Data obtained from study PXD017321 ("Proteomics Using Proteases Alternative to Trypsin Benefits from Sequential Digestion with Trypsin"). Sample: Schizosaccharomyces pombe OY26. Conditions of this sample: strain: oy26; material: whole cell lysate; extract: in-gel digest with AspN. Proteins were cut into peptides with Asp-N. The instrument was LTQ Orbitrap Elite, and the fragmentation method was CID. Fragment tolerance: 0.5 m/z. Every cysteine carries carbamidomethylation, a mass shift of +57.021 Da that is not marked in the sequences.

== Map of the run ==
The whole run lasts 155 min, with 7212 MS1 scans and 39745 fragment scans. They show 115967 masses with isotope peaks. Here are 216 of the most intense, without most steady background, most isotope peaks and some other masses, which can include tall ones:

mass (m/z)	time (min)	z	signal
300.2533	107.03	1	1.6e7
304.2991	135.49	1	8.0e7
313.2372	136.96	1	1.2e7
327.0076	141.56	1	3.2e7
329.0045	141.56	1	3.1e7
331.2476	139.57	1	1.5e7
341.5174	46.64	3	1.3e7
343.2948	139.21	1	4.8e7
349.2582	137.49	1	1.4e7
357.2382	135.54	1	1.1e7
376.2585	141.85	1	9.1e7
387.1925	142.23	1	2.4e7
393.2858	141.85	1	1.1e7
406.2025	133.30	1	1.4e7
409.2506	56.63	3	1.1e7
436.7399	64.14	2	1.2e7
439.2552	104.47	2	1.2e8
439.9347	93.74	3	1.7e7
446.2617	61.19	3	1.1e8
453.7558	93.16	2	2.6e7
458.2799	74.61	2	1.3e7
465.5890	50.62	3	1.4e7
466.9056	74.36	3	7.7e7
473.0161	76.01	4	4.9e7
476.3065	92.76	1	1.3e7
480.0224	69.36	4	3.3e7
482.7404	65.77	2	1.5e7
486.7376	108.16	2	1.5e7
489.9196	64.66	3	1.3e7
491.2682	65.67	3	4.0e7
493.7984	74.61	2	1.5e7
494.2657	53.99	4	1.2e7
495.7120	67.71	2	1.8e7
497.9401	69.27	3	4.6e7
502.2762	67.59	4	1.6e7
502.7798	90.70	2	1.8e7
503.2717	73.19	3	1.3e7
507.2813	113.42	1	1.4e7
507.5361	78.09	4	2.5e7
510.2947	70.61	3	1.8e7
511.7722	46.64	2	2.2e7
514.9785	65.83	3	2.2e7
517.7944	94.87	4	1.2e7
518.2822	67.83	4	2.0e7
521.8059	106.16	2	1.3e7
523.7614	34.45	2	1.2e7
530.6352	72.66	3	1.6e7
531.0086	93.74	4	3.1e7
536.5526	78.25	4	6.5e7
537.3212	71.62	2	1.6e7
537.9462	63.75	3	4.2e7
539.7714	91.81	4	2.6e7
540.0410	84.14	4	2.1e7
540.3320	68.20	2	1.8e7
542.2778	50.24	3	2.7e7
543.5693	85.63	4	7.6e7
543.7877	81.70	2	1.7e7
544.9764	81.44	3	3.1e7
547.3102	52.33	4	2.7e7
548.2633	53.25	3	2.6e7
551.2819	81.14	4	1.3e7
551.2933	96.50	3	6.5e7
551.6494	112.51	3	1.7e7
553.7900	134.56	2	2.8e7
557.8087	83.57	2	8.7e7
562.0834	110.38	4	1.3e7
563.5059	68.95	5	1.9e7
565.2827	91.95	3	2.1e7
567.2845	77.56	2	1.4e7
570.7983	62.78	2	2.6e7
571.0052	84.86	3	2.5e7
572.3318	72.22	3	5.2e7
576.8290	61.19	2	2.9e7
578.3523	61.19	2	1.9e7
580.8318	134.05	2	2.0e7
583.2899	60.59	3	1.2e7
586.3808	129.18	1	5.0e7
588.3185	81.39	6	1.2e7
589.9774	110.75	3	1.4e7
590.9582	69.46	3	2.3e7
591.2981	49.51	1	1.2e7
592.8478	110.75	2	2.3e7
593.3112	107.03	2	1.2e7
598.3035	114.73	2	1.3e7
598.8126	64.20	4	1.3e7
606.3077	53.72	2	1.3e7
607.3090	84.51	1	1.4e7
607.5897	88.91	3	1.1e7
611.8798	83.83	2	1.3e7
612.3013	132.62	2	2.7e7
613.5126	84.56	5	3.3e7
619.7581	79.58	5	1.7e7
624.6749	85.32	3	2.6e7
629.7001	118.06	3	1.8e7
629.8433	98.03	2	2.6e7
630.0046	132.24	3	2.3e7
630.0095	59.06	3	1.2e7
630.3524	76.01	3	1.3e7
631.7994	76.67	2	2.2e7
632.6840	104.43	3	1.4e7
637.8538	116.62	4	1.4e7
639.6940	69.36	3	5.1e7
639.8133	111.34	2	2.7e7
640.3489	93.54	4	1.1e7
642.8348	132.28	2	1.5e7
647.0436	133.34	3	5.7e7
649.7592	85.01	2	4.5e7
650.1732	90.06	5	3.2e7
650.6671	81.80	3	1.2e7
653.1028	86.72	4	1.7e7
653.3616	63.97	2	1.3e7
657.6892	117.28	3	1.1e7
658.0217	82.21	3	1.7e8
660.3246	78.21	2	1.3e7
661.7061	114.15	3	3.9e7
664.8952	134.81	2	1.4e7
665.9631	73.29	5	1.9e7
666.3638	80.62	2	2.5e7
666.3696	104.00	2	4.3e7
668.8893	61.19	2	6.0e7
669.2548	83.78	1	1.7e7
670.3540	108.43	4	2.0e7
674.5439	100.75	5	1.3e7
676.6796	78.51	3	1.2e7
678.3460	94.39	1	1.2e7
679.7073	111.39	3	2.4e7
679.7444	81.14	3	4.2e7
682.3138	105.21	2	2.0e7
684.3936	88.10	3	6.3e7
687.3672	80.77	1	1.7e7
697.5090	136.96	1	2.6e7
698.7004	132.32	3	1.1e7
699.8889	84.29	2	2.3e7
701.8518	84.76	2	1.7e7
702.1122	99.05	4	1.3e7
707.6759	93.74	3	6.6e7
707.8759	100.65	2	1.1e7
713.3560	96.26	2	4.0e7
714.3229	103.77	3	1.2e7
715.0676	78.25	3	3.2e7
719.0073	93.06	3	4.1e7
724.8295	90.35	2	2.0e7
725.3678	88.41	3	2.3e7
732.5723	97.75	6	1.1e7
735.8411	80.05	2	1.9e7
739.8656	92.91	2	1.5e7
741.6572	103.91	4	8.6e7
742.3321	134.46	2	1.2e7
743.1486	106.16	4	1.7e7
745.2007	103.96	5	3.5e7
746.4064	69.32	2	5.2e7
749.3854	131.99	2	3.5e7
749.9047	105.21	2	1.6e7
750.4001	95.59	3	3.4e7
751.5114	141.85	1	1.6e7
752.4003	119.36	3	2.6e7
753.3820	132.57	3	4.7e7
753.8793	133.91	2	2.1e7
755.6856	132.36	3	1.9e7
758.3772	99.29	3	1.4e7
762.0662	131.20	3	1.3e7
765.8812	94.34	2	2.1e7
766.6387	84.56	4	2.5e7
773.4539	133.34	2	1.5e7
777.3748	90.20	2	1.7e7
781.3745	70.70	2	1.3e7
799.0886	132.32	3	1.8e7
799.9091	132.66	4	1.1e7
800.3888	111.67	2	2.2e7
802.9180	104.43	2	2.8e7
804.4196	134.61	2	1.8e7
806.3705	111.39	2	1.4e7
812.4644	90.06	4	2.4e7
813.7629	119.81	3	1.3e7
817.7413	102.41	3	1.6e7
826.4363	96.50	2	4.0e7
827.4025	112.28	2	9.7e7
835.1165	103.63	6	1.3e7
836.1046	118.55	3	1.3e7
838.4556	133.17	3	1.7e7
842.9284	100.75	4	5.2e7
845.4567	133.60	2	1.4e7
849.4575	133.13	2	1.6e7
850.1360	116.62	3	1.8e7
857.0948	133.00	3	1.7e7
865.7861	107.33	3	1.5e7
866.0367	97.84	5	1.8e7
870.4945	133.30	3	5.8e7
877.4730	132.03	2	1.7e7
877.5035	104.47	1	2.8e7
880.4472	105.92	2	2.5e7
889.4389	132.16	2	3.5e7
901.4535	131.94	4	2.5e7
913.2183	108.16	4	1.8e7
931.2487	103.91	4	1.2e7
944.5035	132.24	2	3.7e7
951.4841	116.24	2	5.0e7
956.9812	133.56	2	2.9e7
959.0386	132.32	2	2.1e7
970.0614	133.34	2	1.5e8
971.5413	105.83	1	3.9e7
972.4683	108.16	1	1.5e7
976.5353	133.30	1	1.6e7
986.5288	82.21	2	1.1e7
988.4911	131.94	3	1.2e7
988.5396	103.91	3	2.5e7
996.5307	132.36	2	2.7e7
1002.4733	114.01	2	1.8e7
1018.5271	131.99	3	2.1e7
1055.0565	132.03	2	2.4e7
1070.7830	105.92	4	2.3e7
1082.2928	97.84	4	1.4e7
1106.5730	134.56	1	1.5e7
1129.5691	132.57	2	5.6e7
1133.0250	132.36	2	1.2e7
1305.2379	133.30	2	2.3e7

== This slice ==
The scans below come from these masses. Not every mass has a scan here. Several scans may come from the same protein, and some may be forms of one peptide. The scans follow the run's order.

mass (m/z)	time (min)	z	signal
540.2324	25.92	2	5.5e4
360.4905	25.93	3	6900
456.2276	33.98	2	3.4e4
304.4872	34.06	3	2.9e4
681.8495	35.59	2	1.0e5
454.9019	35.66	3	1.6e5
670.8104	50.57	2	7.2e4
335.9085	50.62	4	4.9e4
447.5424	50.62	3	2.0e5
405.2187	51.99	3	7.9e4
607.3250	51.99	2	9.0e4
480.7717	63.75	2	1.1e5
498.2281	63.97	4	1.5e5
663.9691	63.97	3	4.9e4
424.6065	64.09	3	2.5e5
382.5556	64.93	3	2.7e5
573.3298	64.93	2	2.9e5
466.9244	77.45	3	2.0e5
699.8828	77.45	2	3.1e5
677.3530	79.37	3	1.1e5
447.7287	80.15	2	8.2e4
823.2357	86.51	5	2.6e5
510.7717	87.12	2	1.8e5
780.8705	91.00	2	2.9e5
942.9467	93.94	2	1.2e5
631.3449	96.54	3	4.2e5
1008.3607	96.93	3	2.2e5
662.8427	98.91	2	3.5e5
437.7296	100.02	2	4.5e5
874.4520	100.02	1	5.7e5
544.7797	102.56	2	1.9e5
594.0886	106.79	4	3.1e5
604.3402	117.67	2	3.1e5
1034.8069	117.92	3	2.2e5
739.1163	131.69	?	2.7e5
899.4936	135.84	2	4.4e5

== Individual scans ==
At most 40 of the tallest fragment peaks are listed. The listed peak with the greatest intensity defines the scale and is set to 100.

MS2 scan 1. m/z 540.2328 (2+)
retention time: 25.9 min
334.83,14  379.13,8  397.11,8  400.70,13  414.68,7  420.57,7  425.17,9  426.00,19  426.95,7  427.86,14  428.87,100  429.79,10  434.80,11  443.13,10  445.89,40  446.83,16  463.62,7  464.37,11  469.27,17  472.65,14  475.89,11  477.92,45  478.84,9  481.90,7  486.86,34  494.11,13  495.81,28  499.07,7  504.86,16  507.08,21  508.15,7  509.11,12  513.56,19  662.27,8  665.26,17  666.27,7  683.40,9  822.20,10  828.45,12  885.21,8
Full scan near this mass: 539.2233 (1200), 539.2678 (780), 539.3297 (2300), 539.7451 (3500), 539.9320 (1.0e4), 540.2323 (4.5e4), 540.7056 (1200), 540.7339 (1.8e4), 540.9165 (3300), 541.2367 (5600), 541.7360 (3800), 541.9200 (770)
Ion assignments: [(397.11, "y4"), (662.27, "y6 +HQ"), (822.20, "y7 +C"), (475.89, "y8^2+ +K"), (683.40, "b5"), (379.13, "y4-H2O"), (665.26, "b5-H2O"), (828.45, "b6-H2O"), (885.21, "b7-H2O")]
First choice: EKCHQYGSA
Assignment confidence: confident

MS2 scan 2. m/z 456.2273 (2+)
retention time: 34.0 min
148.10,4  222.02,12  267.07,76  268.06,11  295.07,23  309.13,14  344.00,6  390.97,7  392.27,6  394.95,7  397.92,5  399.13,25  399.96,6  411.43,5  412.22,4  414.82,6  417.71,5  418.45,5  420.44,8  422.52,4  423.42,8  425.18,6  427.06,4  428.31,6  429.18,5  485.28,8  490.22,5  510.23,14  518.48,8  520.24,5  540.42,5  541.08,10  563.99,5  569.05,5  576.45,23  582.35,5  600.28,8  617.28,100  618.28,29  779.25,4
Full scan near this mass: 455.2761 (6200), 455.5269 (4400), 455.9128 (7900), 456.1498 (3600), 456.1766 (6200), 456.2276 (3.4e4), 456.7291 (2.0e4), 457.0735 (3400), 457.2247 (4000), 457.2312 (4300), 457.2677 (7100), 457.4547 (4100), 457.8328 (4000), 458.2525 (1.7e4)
Ion assignments: [(617.28, "y5"), (309.13, "y5^2+"), (295.07, "b2 +MY"), (779.25, "b6"), (600.28, "y5-NH3"), (267.07, "a2"), (618.28, "y5 13C")]
First choice: MYPKMKN
Assignment confidence: confident

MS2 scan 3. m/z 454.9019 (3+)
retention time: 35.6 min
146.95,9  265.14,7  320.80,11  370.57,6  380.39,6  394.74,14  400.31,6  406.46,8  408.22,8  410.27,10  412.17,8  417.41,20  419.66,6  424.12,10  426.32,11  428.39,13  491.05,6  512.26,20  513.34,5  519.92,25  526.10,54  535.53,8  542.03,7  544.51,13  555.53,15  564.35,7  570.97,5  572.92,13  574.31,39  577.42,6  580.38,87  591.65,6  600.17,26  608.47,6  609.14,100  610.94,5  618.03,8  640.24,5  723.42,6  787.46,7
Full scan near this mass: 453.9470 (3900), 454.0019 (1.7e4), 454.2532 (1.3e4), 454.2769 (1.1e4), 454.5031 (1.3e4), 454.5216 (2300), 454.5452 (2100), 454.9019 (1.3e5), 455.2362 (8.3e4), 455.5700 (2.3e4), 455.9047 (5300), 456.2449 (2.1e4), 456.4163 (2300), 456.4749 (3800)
Ion assignments: [(146.95, "y1 +Q"), (723.42, "y6"), (426.32, "y7^2+ +Q"), (572.92, "y9^2+ +RH"), (512.26, "b4"), (640.24, "b5 +Q"), (320.80, "b5^2+"), (787.46, "b6 +F"), (544.51, "b9^2+ +KTA"), (609.14, "b10^2+ +E"), (417.41, "y7-H2O^2+"), (535.53, "b9-H2O^2+"), (513.34, "b4 13C")]
First choice: AFRHQFKTAEQ
Assignment confidence: confident

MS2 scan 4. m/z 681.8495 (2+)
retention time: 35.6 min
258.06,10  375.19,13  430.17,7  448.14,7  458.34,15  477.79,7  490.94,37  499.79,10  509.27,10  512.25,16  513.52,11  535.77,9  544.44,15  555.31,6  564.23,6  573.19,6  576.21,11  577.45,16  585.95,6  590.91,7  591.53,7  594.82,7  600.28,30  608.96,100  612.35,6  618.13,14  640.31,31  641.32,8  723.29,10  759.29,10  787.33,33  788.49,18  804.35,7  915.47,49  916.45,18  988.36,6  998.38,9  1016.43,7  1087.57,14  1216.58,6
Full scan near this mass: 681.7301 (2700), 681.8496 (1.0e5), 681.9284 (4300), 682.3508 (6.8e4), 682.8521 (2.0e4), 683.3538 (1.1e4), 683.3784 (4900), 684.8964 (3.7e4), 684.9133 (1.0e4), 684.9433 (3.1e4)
The same neutral mass as scan 3, in a different charge state and at about the same time. The peaks in common include that scan's b4, b5, b6, b9^2+, b10^2+ and y6.
Ion assignments: [(448.14, "y4"), (576.21, "y5 +K"), (723.29, "y6 +F"), (988.36, "y8 +HQ"), (375.19, "b3 +AFR"), (512.25, "b4 +H"), (640.31, "b5 +Q"), (787.33, "b6 +F"), (915.47, "b7 +K"), (458.34, "b7^2+"), (1016.43, "b8 +T"), (509.27, "b8^2+"), (1087.57, "b9 +A"), (544.44, "b9^2+"), (1216.58, "b10 +E"), (608.96, "b10^2+"), (258.06, "y2-H2O"), (430.17, "y4-H2O"), (612.35, "a5"), (641.32, "b5 13C"), (788.49, "b6 13C"), (916.45, "b7 13C")]
First choice: AFRHQFKTAEQ
Assignment confidence: confident

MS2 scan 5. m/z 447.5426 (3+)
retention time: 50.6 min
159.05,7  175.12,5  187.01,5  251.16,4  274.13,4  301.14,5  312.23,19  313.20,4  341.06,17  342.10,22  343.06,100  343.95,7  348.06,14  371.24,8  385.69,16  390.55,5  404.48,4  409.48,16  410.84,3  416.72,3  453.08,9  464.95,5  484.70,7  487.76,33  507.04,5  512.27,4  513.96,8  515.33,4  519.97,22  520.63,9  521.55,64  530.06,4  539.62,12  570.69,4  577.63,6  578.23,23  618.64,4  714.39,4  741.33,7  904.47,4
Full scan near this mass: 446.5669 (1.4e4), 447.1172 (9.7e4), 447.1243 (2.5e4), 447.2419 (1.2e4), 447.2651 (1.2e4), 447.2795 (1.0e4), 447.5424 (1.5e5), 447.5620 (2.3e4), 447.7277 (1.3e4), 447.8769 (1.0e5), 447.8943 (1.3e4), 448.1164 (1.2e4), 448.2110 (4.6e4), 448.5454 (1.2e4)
Ion assignments: [(175.12, "y1 +R"), (312.23, "y2 +H"), (343.06, "y5^2+ +GWE"), (741.33, "y6 +G"), (371.24, "y6^2+"), (904.47, "y7 +Y"), (453.08, "y7^2+"), (521.55, "y8^2+ +H"), (348.06, "y8^3+"), (578.23, "y9^2+ +I"), (385.69, "y9^3+"), (409.48, "y10^3+ +A"), (187.01, "b2 +DA"), (714.39, "b7"), (515.33, "b9^2+ +WE")]
First choice: DAIHYGGWEHR
Assignment confidence: confident

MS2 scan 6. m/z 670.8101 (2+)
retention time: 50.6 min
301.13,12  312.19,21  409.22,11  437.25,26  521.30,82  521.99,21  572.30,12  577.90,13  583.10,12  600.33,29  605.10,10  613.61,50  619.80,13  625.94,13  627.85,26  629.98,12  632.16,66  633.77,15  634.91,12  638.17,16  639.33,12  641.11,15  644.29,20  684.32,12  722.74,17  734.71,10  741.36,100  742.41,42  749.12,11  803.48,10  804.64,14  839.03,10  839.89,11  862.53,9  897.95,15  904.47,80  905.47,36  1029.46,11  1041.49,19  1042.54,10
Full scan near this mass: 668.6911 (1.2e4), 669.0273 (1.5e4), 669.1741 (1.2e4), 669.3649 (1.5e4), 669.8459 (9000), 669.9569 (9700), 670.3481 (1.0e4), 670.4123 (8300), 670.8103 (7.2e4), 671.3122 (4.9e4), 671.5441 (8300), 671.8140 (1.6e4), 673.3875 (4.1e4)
Same neutral mass as scan 5, in a different charge state and at about the same time. The peaks in common include scan 5's y2, y6, y7, y8^2+ and y9^2+.
Ion assignments: [(312.19, "y2 +HR"), (684.32, "y5 +GWE"), (741.36, "y6 +G"), (904.47, "y7 +Y"), (1041.49, "y8 +H"), (521.30, "y8^2+"), (577.90, "y9^2+ +I"), (613.61, "y10^2+ +A"), (437.25, "b4"), (600.33, "b5 +Y"), (1029.46, "b9"), (409.22, "a4"), (572.30, "a5"), (742.41, "y6 13C"), (905.47, "y7 13C"), (1042.54, "y8 13C")]
First choice: DAIHYGGWEHR
Assignment confidence: confident

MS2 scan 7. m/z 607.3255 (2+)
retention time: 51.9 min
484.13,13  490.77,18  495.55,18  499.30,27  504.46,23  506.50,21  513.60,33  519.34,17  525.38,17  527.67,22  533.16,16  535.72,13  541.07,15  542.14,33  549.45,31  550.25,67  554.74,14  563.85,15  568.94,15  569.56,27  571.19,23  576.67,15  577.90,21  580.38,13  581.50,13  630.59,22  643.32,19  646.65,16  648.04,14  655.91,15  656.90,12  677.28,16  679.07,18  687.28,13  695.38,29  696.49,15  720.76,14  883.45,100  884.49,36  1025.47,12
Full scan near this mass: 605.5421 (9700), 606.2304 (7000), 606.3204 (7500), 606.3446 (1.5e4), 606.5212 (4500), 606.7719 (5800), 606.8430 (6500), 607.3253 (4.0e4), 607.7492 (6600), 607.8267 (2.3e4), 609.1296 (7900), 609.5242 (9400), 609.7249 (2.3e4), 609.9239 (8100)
Ion assignments: [(883.45, "y9"), (506.50, "y10^2+ +K"), (550.25, "y11^2+ +S"), (1025.47, "b10"), (513.60, "b10^2+"), (542.14, "b11^2+ +G"), (884.49, "y9 13C")]
First choice: DSKPKGPESVGL
Assignment confidence: confident

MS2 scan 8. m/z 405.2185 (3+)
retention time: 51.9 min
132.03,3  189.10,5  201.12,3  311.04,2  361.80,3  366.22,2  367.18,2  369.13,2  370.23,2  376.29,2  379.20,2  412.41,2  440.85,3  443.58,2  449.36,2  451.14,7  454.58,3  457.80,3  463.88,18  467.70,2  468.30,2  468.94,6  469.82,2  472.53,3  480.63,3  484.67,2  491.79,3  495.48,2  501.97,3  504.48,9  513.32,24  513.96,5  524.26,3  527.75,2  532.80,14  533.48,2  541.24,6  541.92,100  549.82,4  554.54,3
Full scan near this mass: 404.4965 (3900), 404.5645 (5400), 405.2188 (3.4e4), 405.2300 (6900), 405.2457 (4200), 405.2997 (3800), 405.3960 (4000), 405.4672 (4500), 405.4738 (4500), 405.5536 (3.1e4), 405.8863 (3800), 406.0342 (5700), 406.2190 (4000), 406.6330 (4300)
The same neutral mass as scan 7, in a different charge state and at about the same time. The peaks in common include that scan's b10^2+, b11^2+ and y11^2+.
Ion assignments: [(132.03, "y1 +L"), (189.10, "y2 +G"), (549.82, "y11^2+"), (463.88, "b9^2+"), (513.32, "b10^2+ +V"), (541.92, "b11^2+ +G"), (532.80, "b11-H2O^2+"), (504.48, "b10-H2O^2+ or y5")]
First choice: DSKPKGPESVGL
Assignment confidence: probable

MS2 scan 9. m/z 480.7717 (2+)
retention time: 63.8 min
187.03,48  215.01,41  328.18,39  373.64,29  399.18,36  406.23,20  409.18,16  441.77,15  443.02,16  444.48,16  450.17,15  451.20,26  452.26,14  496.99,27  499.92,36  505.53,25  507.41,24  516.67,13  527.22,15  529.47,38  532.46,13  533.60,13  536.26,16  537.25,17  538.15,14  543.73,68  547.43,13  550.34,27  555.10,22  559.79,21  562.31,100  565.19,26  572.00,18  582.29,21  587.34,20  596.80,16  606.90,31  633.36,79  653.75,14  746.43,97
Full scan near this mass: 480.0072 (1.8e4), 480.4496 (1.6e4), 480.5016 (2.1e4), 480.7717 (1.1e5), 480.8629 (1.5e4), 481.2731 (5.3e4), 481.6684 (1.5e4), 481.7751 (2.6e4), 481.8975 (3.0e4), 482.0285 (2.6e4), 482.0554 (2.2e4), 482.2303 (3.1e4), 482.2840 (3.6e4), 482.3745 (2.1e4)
Ion assignments: [(406.23, "y4"), (562.31, "y6 +GV"), (633.36, "y7 +A"), (746.43, "y8 +L"), (215.01, "b2 +DV"), (328.18, "b3 +L"), (399.18, "b4 +A"), (537.25, "b6-H2O"), (187.03, "a2")]
First choice: DVLAGVTASK
Assignment confidence: confident

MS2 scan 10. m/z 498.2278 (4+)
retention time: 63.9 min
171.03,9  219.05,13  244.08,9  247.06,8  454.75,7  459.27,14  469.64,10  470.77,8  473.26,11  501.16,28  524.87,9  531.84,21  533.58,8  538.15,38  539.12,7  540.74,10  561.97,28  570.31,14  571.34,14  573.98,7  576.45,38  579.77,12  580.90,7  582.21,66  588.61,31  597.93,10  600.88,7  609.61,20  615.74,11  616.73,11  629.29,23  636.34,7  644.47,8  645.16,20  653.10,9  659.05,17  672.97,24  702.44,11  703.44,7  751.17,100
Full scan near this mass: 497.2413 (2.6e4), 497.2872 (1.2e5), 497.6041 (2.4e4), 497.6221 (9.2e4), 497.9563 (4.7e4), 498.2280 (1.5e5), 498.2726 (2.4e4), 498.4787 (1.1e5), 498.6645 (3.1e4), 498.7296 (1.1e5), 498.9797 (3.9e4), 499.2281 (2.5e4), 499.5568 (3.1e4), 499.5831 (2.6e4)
Ion assignments: [(609.61, "y10^2+"), (659.05, "y11^2+ +V"), (702.44, "y12^2+ +S"), (751.17, "y13^2+ +P"), (501.16, "y13^3+"), (582.21, "y15^3+ +NE"), (247.06, "b2 +DM"), (615.74, "b11^2+"), (219.05, "a2")]
First choice: DMNEPSVFRGPETSMHR
Assignment confidence: probable

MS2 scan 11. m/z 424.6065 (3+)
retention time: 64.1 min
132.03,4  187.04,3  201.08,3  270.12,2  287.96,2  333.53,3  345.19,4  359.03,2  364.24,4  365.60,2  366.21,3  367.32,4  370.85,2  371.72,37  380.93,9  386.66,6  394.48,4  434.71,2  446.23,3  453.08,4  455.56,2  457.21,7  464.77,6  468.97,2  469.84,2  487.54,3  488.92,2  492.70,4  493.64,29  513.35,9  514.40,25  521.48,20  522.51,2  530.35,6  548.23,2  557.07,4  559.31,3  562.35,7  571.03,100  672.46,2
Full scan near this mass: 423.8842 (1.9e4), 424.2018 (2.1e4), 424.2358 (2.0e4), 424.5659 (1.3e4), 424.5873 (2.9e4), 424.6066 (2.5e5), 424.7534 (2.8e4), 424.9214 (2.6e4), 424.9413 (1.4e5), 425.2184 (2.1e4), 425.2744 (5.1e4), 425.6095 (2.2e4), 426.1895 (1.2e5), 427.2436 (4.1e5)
Ion assignments: [(132.03, "y1 +L"), (457.21, "y4 +IVI"), (464.77, "b8^2+"), (514.40, "b9^2+ +V"), (571.03, "b10^2+ +I"), (380.93, "b10^3+ or y10-NH3^3+")]
First choice: DSKSRKLIVIL
Assignment confidence: confident

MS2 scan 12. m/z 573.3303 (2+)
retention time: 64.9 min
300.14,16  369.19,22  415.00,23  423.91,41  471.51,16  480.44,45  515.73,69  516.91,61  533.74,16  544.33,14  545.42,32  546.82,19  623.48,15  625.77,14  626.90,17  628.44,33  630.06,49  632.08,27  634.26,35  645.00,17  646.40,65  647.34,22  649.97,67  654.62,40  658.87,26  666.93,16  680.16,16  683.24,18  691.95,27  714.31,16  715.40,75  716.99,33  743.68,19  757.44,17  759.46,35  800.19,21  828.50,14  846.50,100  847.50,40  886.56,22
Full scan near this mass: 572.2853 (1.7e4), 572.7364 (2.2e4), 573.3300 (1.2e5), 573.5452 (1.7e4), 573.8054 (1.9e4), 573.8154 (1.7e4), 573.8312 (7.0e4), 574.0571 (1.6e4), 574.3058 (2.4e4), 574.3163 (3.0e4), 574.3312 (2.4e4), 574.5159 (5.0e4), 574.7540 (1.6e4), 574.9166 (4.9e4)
Ion assignments: [(545.42, "y4"), (646.40, "y5 +T"), (759.46, "y6 +L"), (846.50, "y7 +S"), (423.91, "y7^2+"), (480.44, "y8^2+ +I"), (515.73, "y9^2+ +A"), (300.14, "b3 +DAI"), (757.44, "b7"), (886.56, "b8 +E"), (828.50, "y7-H2O"), (369.19, "b4-H2O"), (647.34, "y5 13C"), (847.50, "y7 13C")]
First choice: DAISLTREKL
Assignment confidence: confident

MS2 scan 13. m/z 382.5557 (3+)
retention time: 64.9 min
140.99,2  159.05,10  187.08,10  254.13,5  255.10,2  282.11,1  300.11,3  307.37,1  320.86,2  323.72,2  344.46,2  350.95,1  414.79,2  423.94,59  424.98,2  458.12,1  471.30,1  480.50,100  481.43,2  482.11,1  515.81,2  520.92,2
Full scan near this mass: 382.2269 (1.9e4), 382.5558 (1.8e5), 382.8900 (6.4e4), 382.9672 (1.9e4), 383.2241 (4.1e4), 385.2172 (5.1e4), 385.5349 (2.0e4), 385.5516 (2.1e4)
Same neutral mass as scan 12, in a different charge state and at about the same time. The peaks in common include that scan's b3, y7^2+ and y8^2+.
Ion assignments: [(254.13, "y6^3+"), (423.94, "y7^2+ +S"), (480.50, "y8^2+ +I"), (187.08, "b2 +DA"), (300.11, "b3 +I"), (414.79, "y7-H2O^2+"), (159.05, "a2")]
First choice: DAISLTREKL
Assignment confidence: probable

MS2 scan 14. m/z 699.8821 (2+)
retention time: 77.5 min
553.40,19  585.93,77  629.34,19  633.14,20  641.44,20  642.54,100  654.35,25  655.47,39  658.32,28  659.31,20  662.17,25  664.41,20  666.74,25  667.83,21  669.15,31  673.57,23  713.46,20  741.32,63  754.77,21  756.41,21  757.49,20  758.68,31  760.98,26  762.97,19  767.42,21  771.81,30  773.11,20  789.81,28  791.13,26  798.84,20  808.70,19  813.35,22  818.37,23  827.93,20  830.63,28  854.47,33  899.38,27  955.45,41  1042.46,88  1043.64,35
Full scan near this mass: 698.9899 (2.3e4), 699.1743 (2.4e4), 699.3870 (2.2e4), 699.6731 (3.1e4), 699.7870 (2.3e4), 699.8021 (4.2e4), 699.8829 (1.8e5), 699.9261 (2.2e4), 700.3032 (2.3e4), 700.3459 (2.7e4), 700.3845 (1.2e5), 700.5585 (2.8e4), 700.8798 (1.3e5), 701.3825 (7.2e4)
Ion assignments: [(553.40, "y5"), (654.35, "y6 +T"), (741.32, "y7 +S"), (854.47, "y8 +L"), (955.45, "y9 +T"), (1042.46, "y10 +S"), (585.93, "y11^2+ +K"), (642.54, "y12^2+ +I"), (658.32, "b6"), (655.47, "b12^2+"), (1043.64, "y10 13C")]
First choice: DIKSTLSTNVLHA
Assignment confidence: confident

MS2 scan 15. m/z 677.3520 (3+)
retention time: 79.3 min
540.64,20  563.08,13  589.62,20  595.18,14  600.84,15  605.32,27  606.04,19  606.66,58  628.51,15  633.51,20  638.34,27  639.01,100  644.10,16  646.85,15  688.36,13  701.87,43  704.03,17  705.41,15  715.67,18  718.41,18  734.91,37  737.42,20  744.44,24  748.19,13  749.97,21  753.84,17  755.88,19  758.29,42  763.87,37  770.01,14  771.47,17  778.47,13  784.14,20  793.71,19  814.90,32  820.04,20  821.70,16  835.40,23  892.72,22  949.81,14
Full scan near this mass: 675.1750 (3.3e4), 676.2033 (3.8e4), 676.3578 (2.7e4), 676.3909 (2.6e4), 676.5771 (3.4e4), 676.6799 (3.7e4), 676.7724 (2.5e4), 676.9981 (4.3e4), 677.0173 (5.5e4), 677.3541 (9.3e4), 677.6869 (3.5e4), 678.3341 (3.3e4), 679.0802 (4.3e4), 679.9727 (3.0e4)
Ion assignments: [(688.36, "y6"), (835.40, "y7 +F"), (605.32, "y10^2+ +PNY"), (784.14, "y13^2+ +KND"), (606.66, "y15^3+ +HI"), (639.01, "y16^3+ +P"), (705.41, "b6")]
First choice: DPHIKNDPNYFVSKELI via the M+1 peak
Assignment confidence: confident

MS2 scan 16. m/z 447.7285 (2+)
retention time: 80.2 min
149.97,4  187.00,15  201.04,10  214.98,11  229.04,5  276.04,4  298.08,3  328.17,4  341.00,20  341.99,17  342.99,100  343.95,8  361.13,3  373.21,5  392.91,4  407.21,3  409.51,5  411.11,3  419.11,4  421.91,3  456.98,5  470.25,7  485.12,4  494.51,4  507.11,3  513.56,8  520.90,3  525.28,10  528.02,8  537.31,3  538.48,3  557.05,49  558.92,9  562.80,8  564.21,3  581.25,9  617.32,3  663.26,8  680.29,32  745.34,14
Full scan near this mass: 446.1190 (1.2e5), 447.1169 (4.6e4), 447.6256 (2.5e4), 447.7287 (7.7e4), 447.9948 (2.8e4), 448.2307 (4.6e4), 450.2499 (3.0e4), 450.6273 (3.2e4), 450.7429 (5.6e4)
Ion assignments: [(149.97, "y1 +M"), (581.25, "y4 +RFQ"), (680.29, "y5 +V"), (341.00, "y5^2+"), (214.98, "b2 +DV"), (470.25, "b4 +VR"), (617.32, "b5 +F"), (745.34, "b6 +Q"), (407.21, "y3-H2O"), (564.21, "y4-NH3"), (663.26, "y5-NH3"), (187.00, "a2")]
First choice: DVVRFQM
Assignment confidence: probable

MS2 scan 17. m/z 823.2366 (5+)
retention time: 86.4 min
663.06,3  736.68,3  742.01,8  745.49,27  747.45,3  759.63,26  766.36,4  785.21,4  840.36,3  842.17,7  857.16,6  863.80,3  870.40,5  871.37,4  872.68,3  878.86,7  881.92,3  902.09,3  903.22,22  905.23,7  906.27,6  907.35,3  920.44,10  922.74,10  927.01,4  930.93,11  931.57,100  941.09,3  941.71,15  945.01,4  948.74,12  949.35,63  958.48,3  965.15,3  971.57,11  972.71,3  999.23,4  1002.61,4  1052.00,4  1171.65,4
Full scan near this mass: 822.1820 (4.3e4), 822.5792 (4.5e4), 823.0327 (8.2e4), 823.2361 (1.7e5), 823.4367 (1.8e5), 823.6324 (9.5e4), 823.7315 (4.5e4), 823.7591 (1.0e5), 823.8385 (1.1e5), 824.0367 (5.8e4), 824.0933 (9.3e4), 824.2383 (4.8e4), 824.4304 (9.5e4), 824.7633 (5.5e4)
Ion assignments: -
First choice: no reliable match

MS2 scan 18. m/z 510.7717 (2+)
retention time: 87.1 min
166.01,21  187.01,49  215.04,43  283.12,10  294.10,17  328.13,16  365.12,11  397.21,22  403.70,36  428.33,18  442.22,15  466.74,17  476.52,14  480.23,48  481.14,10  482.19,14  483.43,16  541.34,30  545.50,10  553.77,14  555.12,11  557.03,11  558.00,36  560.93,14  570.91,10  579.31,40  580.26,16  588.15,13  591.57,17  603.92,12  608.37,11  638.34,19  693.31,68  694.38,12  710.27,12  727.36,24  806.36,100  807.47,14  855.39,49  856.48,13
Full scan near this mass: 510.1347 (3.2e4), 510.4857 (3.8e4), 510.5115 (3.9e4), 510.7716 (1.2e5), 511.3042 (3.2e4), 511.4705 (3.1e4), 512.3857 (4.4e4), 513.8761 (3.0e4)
Ion assignments: [(166.01, "y1 +F"), (294.10, "y2 +K"), (365.12, "y3 +A"), (480.23, "y4 +D"), (579.31, "y5 +V"), (693.31, "y6 +N"), (806.36, "y7 +L"), (403.70, "y7^2+"), (215.04, "b2 +DV"), (328.13, "b3 +L"), (442.22, "b4 +N"), (541.34, "b5 +V"), (727.36, "b7 +DA"), (855.39, "b8 +K"), (428.33, "b8^2+"), (638.34, "b6-H2O"), (710.27, "b7-NH3"), (187.01, "a2"), (481.14, "y4 13C"), (580.26, "y5 13C"), (694.38, "y6 13C"), (807.47, "y7 13C"), (856.48, "b8 13C")]
First choice: DVLNVDAKF
Assignment confidence: confident

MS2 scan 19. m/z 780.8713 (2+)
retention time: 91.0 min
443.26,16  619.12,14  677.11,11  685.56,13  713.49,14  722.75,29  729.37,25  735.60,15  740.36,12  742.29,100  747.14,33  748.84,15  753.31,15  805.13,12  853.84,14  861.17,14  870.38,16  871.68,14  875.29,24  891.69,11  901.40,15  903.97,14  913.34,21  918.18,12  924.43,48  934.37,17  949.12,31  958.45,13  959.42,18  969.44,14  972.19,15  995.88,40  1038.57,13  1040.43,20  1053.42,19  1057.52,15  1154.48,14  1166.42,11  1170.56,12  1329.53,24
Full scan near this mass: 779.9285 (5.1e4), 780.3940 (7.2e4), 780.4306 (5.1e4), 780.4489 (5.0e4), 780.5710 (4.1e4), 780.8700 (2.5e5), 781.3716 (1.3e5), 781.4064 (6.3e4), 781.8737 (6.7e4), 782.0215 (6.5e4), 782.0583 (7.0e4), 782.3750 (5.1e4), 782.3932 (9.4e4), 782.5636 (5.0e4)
Ion assignments: [(924.43, "y7"), (1154.48, "y9 +TE"), (1166.42, "b10"), (1329.53, "b11 +Y"), (619.12, "b6-H2O"), (1053.42, "b9 or y8")]
First choice: DAGYTEPYRLYNV
Assignment confidence: confident

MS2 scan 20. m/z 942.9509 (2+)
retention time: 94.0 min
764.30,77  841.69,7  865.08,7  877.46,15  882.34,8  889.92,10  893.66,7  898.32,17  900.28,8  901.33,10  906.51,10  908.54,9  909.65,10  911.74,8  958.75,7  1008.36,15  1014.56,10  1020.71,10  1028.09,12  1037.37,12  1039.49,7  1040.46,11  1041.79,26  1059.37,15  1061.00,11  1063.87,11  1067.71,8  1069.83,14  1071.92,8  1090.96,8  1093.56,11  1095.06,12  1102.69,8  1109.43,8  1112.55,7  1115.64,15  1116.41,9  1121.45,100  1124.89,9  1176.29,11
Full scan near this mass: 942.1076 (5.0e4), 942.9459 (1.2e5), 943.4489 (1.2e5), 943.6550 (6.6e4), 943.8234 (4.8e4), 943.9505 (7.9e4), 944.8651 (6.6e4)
Ion assignments: [(764.30, "y7"), (877.46, "y8 +I"), (1008.36, "b9"), (1121.45, "b10 +I")]
First choice: DIHPTESEVIPGEVEYA
Assignment confidence: probable

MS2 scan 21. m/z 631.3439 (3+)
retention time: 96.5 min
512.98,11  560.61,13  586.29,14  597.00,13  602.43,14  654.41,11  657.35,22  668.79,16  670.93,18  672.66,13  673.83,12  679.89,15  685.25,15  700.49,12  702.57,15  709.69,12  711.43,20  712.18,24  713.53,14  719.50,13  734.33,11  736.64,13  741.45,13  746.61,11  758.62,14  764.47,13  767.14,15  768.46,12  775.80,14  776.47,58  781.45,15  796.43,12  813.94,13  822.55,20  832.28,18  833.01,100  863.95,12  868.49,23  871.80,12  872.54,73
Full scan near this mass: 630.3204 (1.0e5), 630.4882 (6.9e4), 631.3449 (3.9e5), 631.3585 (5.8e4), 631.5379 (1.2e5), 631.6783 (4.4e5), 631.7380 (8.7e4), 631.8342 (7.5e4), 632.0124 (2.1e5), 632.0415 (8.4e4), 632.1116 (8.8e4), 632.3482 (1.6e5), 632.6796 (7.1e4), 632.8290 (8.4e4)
Ion assignments: [(781.45, "y7"), (868.49, "y8 +S"), (597.00, "y11^2+ +PNI"), (711.43, "y13^2+ +KT"), (700.49, "b6"), (512.98, "b9^2+ +PNI"), (822.55, "b15^2+")]
First choice: DLLEKTPNISAKLGYVM
Assignment confidence: confident

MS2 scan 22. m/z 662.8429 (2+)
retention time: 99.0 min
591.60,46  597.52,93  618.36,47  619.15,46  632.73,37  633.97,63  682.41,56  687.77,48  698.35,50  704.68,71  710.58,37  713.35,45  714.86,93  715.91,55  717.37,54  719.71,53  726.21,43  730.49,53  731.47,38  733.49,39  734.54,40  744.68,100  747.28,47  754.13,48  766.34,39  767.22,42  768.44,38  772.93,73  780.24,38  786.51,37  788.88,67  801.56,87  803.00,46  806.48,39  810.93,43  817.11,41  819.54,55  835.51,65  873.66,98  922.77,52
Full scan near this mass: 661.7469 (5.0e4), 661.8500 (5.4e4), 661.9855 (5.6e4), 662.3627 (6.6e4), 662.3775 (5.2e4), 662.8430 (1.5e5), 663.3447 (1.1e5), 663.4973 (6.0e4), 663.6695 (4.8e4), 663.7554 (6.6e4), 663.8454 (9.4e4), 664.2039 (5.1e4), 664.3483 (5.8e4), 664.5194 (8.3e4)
Ion assignments: [(835.51, "y7")]
First choice: DPNYFVSKELI
Assignment confidence: possible

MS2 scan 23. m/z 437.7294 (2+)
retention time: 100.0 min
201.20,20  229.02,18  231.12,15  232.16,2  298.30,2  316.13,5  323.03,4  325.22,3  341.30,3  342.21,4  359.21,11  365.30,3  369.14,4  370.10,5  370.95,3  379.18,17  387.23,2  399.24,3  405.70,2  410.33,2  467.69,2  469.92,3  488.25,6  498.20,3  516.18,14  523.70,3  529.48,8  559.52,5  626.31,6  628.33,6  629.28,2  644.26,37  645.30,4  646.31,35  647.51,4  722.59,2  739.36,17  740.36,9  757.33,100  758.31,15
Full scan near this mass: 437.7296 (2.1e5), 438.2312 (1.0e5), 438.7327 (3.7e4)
Ion assignments: [(231.12, "y2 +LV"), (359.21, "y3 +Q"), (646.31, "y6 +SAE"), (229.02, "b2 +DL"), (316.13, "b3 +S"), (387.23, "b4 +A"), (516.18, "b5 +E"), (644.26, "b6 +Q"), (757.33, "b7 +L"), (342.21, "y3-NH3"), (628.33, "y6-H2O"), (369.14, "b4-H2O"), (498.20, "b5-H2O"), (626.31, "b6-H2O"), (739.36, "b7-H2O"), (201.20, "a2"), (645.30, "b6 13C"), (758.31, "b7 13C")]
First choice: DLSAEQLV
Assignment confidence: confident

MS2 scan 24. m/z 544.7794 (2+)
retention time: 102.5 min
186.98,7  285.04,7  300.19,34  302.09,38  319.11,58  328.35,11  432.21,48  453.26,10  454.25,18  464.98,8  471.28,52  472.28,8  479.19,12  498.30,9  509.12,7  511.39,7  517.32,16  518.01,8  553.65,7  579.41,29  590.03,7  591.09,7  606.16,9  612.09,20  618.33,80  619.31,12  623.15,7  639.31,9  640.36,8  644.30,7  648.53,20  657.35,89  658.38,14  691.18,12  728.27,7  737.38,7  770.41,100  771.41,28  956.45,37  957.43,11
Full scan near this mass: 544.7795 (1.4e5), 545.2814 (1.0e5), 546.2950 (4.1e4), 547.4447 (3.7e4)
Ion assignments: [(319.11, "y2 +WN"), (432.21, "y3 +I"), (618.33, "y4 +W"), (471.28, "b4"), (657.35, "b5 +W"), (770.41, "b6 +I"), (956.45, "b7 +W"), (302.09, "y2-NH3"), (453.26, "b4-H2O"), (454.25, "b4-NH3"), (639.31, "b5-H2O"), (472.28, "b4 13C"), (619.31, "y4 13C"), (658.38, "b5 13C"), (771.41, "b6 13C"), (957.43, "b7 13C")]
First choice: DKNLWIWN
Assignment confidence: confident

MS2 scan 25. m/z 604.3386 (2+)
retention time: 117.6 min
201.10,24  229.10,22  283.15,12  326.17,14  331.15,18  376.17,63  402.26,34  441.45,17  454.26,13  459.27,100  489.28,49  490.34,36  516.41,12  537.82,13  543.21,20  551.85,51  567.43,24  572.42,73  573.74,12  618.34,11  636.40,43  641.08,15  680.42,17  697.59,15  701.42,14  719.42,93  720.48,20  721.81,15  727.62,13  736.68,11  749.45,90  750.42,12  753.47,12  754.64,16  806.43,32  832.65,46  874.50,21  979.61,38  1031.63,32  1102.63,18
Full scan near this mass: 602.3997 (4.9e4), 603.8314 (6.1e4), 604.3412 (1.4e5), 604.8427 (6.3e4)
Ion assignments: [(402.26, "y4"), (459.27, "y5 +G"), (572.42, "y6 +L"), (719.42, "y7 +F"), (832.65, "y8 +I"), (979.61, "y9 +F"), (229.10, "b2 +DL"), (376.17, "b3 +F"), (489.28, "b4 +I"), (636.40, "b5 +F"), (749.45, "b6 +L"), (806.43, "b7 +G"), (1031.63, "b9 +PK"), (516.41, "b9^2+"), (1102.63, "b10 +A"), (551.85, "b10^2+"), (701.42, "y7-H2O"), (537.82, "y10-H2O^2+"), (618.34, "b5-H2O"), (201.10, "a2"), (720.48, "y7 13C"), (750.42, "b6 13C")]
First choice: DLFIFLGPKAS
Assignment confidence: confident

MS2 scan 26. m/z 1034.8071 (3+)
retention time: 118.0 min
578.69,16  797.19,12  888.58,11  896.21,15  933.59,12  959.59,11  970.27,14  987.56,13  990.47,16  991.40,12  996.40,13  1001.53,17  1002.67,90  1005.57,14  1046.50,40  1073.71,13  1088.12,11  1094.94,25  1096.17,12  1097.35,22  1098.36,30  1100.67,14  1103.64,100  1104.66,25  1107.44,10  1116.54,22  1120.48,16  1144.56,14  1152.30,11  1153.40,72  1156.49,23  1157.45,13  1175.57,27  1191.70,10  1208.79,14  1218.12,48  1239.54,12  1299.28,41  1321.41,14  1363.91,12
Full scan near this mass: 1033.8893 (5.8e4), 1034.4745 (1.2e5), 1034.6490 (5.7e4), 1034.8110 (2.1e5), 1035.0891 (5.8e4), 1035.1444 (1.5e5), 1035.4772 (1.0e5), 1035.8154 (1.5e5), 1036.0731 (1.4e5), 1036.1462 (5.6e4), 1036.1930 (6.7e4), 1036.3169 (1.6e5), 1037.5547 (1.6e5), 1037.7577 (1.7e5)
Ion assignments: [(1156.49, "y10"), (578.69, "y10^2+"), (888.58, "y16^2+"), (1002.67, "y18^2+ +PM"), (1103.64, "y20^2+ +DS"), (1153.40, "y21^2+ +V"), (1299.28, "y23^2+ +YE"), (1363.91, "y24^2+ +E"), (996.40, "y26^3+ +LF"), (797.19, "b6"), (896.21, "b7 +V"), (1098.36, "b9 +DS"), (1157.45, "y10 13C")]
First choice: DLFEYEVDSPMSQYGAIPFMQAHKPNS via the M+1 peak
Assignment confidence: probable

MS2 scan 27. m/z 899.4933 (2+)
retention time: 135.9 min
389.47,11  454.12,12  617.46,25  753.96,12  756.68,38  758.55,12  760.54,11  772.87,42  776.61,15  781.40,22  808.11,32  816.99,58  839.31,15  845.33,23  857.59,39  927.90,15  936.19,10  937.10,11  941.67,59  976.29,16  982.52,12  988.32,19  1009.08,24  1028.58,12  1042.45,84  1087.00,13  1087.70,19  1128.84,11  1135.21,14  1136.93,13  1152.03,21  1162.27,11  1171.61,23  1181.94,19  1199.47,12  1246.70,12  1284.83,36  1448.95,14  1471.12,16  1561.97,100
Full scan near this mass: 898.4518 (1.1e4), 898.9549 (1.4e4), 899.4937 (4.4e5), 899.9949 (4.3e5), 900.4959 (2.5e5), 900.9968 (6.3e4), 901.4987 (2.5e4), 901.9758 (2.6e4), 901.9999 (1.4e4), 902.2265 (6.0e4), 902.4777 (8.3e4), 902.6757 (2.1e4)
Ion assignments: [(617.46, "y6"), (941.67, "y9 +PLN"), (1042.45, "y10 +T"), (1171.61, "y11 +E"), (1284.83, "y12 +L"), (1471.12, "y13 +W"), (756.68, "b6"), (857.59, "b7 +T"), (1181.94, "b10 +PLN"), (1448.95, "b13 +PLG"), (1561.97, "b14 +I"), (389.47, "y4-H2O")]
First choice: DVIWLETPLNPLGIAF
Assignment confidence: confident

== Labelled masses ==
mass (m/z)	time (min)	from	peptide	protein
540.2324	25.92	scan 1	EKCHQYGSA	hem12
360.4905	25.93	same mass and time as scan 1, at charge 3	EKCHQYGSA	hem12
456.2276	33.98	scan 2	MYPKMKN	hem12
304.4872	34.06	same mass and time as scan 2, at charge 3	MYPKMKN	hem12
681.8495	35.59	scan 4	AFRHQFKTAEQ	gls2
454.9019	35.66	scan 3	AFRHQFKTAEQ	gls2
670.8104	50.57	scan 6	DAIHYGGWEHR	gls2
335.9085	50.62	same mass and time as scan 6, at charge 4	DAIHYGGWEHR	gls2
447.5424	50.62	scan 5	DAIHYGGWEHR	gls2
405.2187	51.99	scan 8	DSKPKGPESVGL	gls2
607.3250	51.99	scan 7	DSKPKGPESVGL	gls2
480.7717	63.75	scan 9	DVLAGVTASK	SPAC23A1.14c
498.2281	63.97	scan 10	DMNEPSVFRGPETSMHR	gls2
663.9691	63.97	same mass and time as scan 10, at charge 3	DMNEPSVFRGPETSMHR	gls2
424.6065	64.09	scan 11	DSKSRKLIVIL	gls2
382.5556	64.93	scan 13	DAISLTREKL	hem12
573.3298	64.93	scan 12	DAISLTREKL	hem12
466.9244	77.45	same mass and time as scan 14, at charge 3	DIKSTLSTNVLHA	SPAC23A1.14c
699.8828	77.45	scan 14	DIKSTLSTNVLHA	SPAC23A1.14c
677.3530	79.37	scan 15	DPHIKNDPNYFVSKELI via the M+1 peak	gls2
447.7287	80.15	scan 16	DVVRFQM	gls2
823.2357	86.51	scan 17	unassigned	-
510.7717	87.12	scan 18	DVLNVDAKF	gls2
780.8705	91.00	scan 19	DAGYTEPYRLYNV	gls2
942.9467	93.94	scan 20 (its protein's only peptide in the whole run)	DIHPTESEVIPGEVEYA	SPAP7G5.06 (rests on one peptide)
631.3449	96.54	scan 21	DLLEKTPNISAKLGYVM	hem12
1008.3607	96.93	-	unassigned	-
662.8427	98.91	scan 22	DPNYFVSKELI (only a guess)	gls2, if the peptide is right
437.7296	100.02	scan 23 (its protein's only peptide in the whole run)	DLSAEQLV	rps1501 (or a close relative) (rests on one peptide)
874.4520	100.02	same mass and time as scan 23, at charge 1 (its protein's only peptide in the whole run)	DLSAEQLV	rps1501 (or a close relative) (rests on one peptide)
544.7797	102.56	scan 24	DKNLWIWN	gls2
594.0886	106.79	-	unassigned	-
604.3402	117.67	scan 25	DLFIFLGPKAS	gls2
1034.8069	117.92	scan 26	DLFEYEVDSPMSQYGAIPFMQAHKPNS via the M+1 peak	gls2
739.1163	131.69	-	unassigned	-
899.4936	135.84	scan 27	DVIWLETPLNPLGIAF	SPAC23A1.14c

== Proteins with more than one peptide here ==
- Scans 1, 2, 12, 13 and 21: 4 peptides of Uroporphyrinogen decarboxylase (hem12, Q9USJ5). These scans cover residues 1-7, 112-138 and 351-359 of its 359 residues.
- Scans 3, 4, 5, 6, 7, 8, 10, 11, 15, 16, 18, 19, 24, 25 and 26: 12 peptides of Glucosidase 2 subunit alpha (gls2, Q9US55). These scans cover residues 26-36, 99-105, 225-236, 265-304, 345-355, 390-398, 439-466 and 516-551 of its 923 residues. Scan 22 may belong here too.
- Scans 9, 14 and 27: 3 peptides of Uncharacterized trans-sulfuration enzyme C23A1.14c (SPAC23A1.14c, O42851). These scans cover residues 11-23, 153-168 and 219-228 of its 398 residues.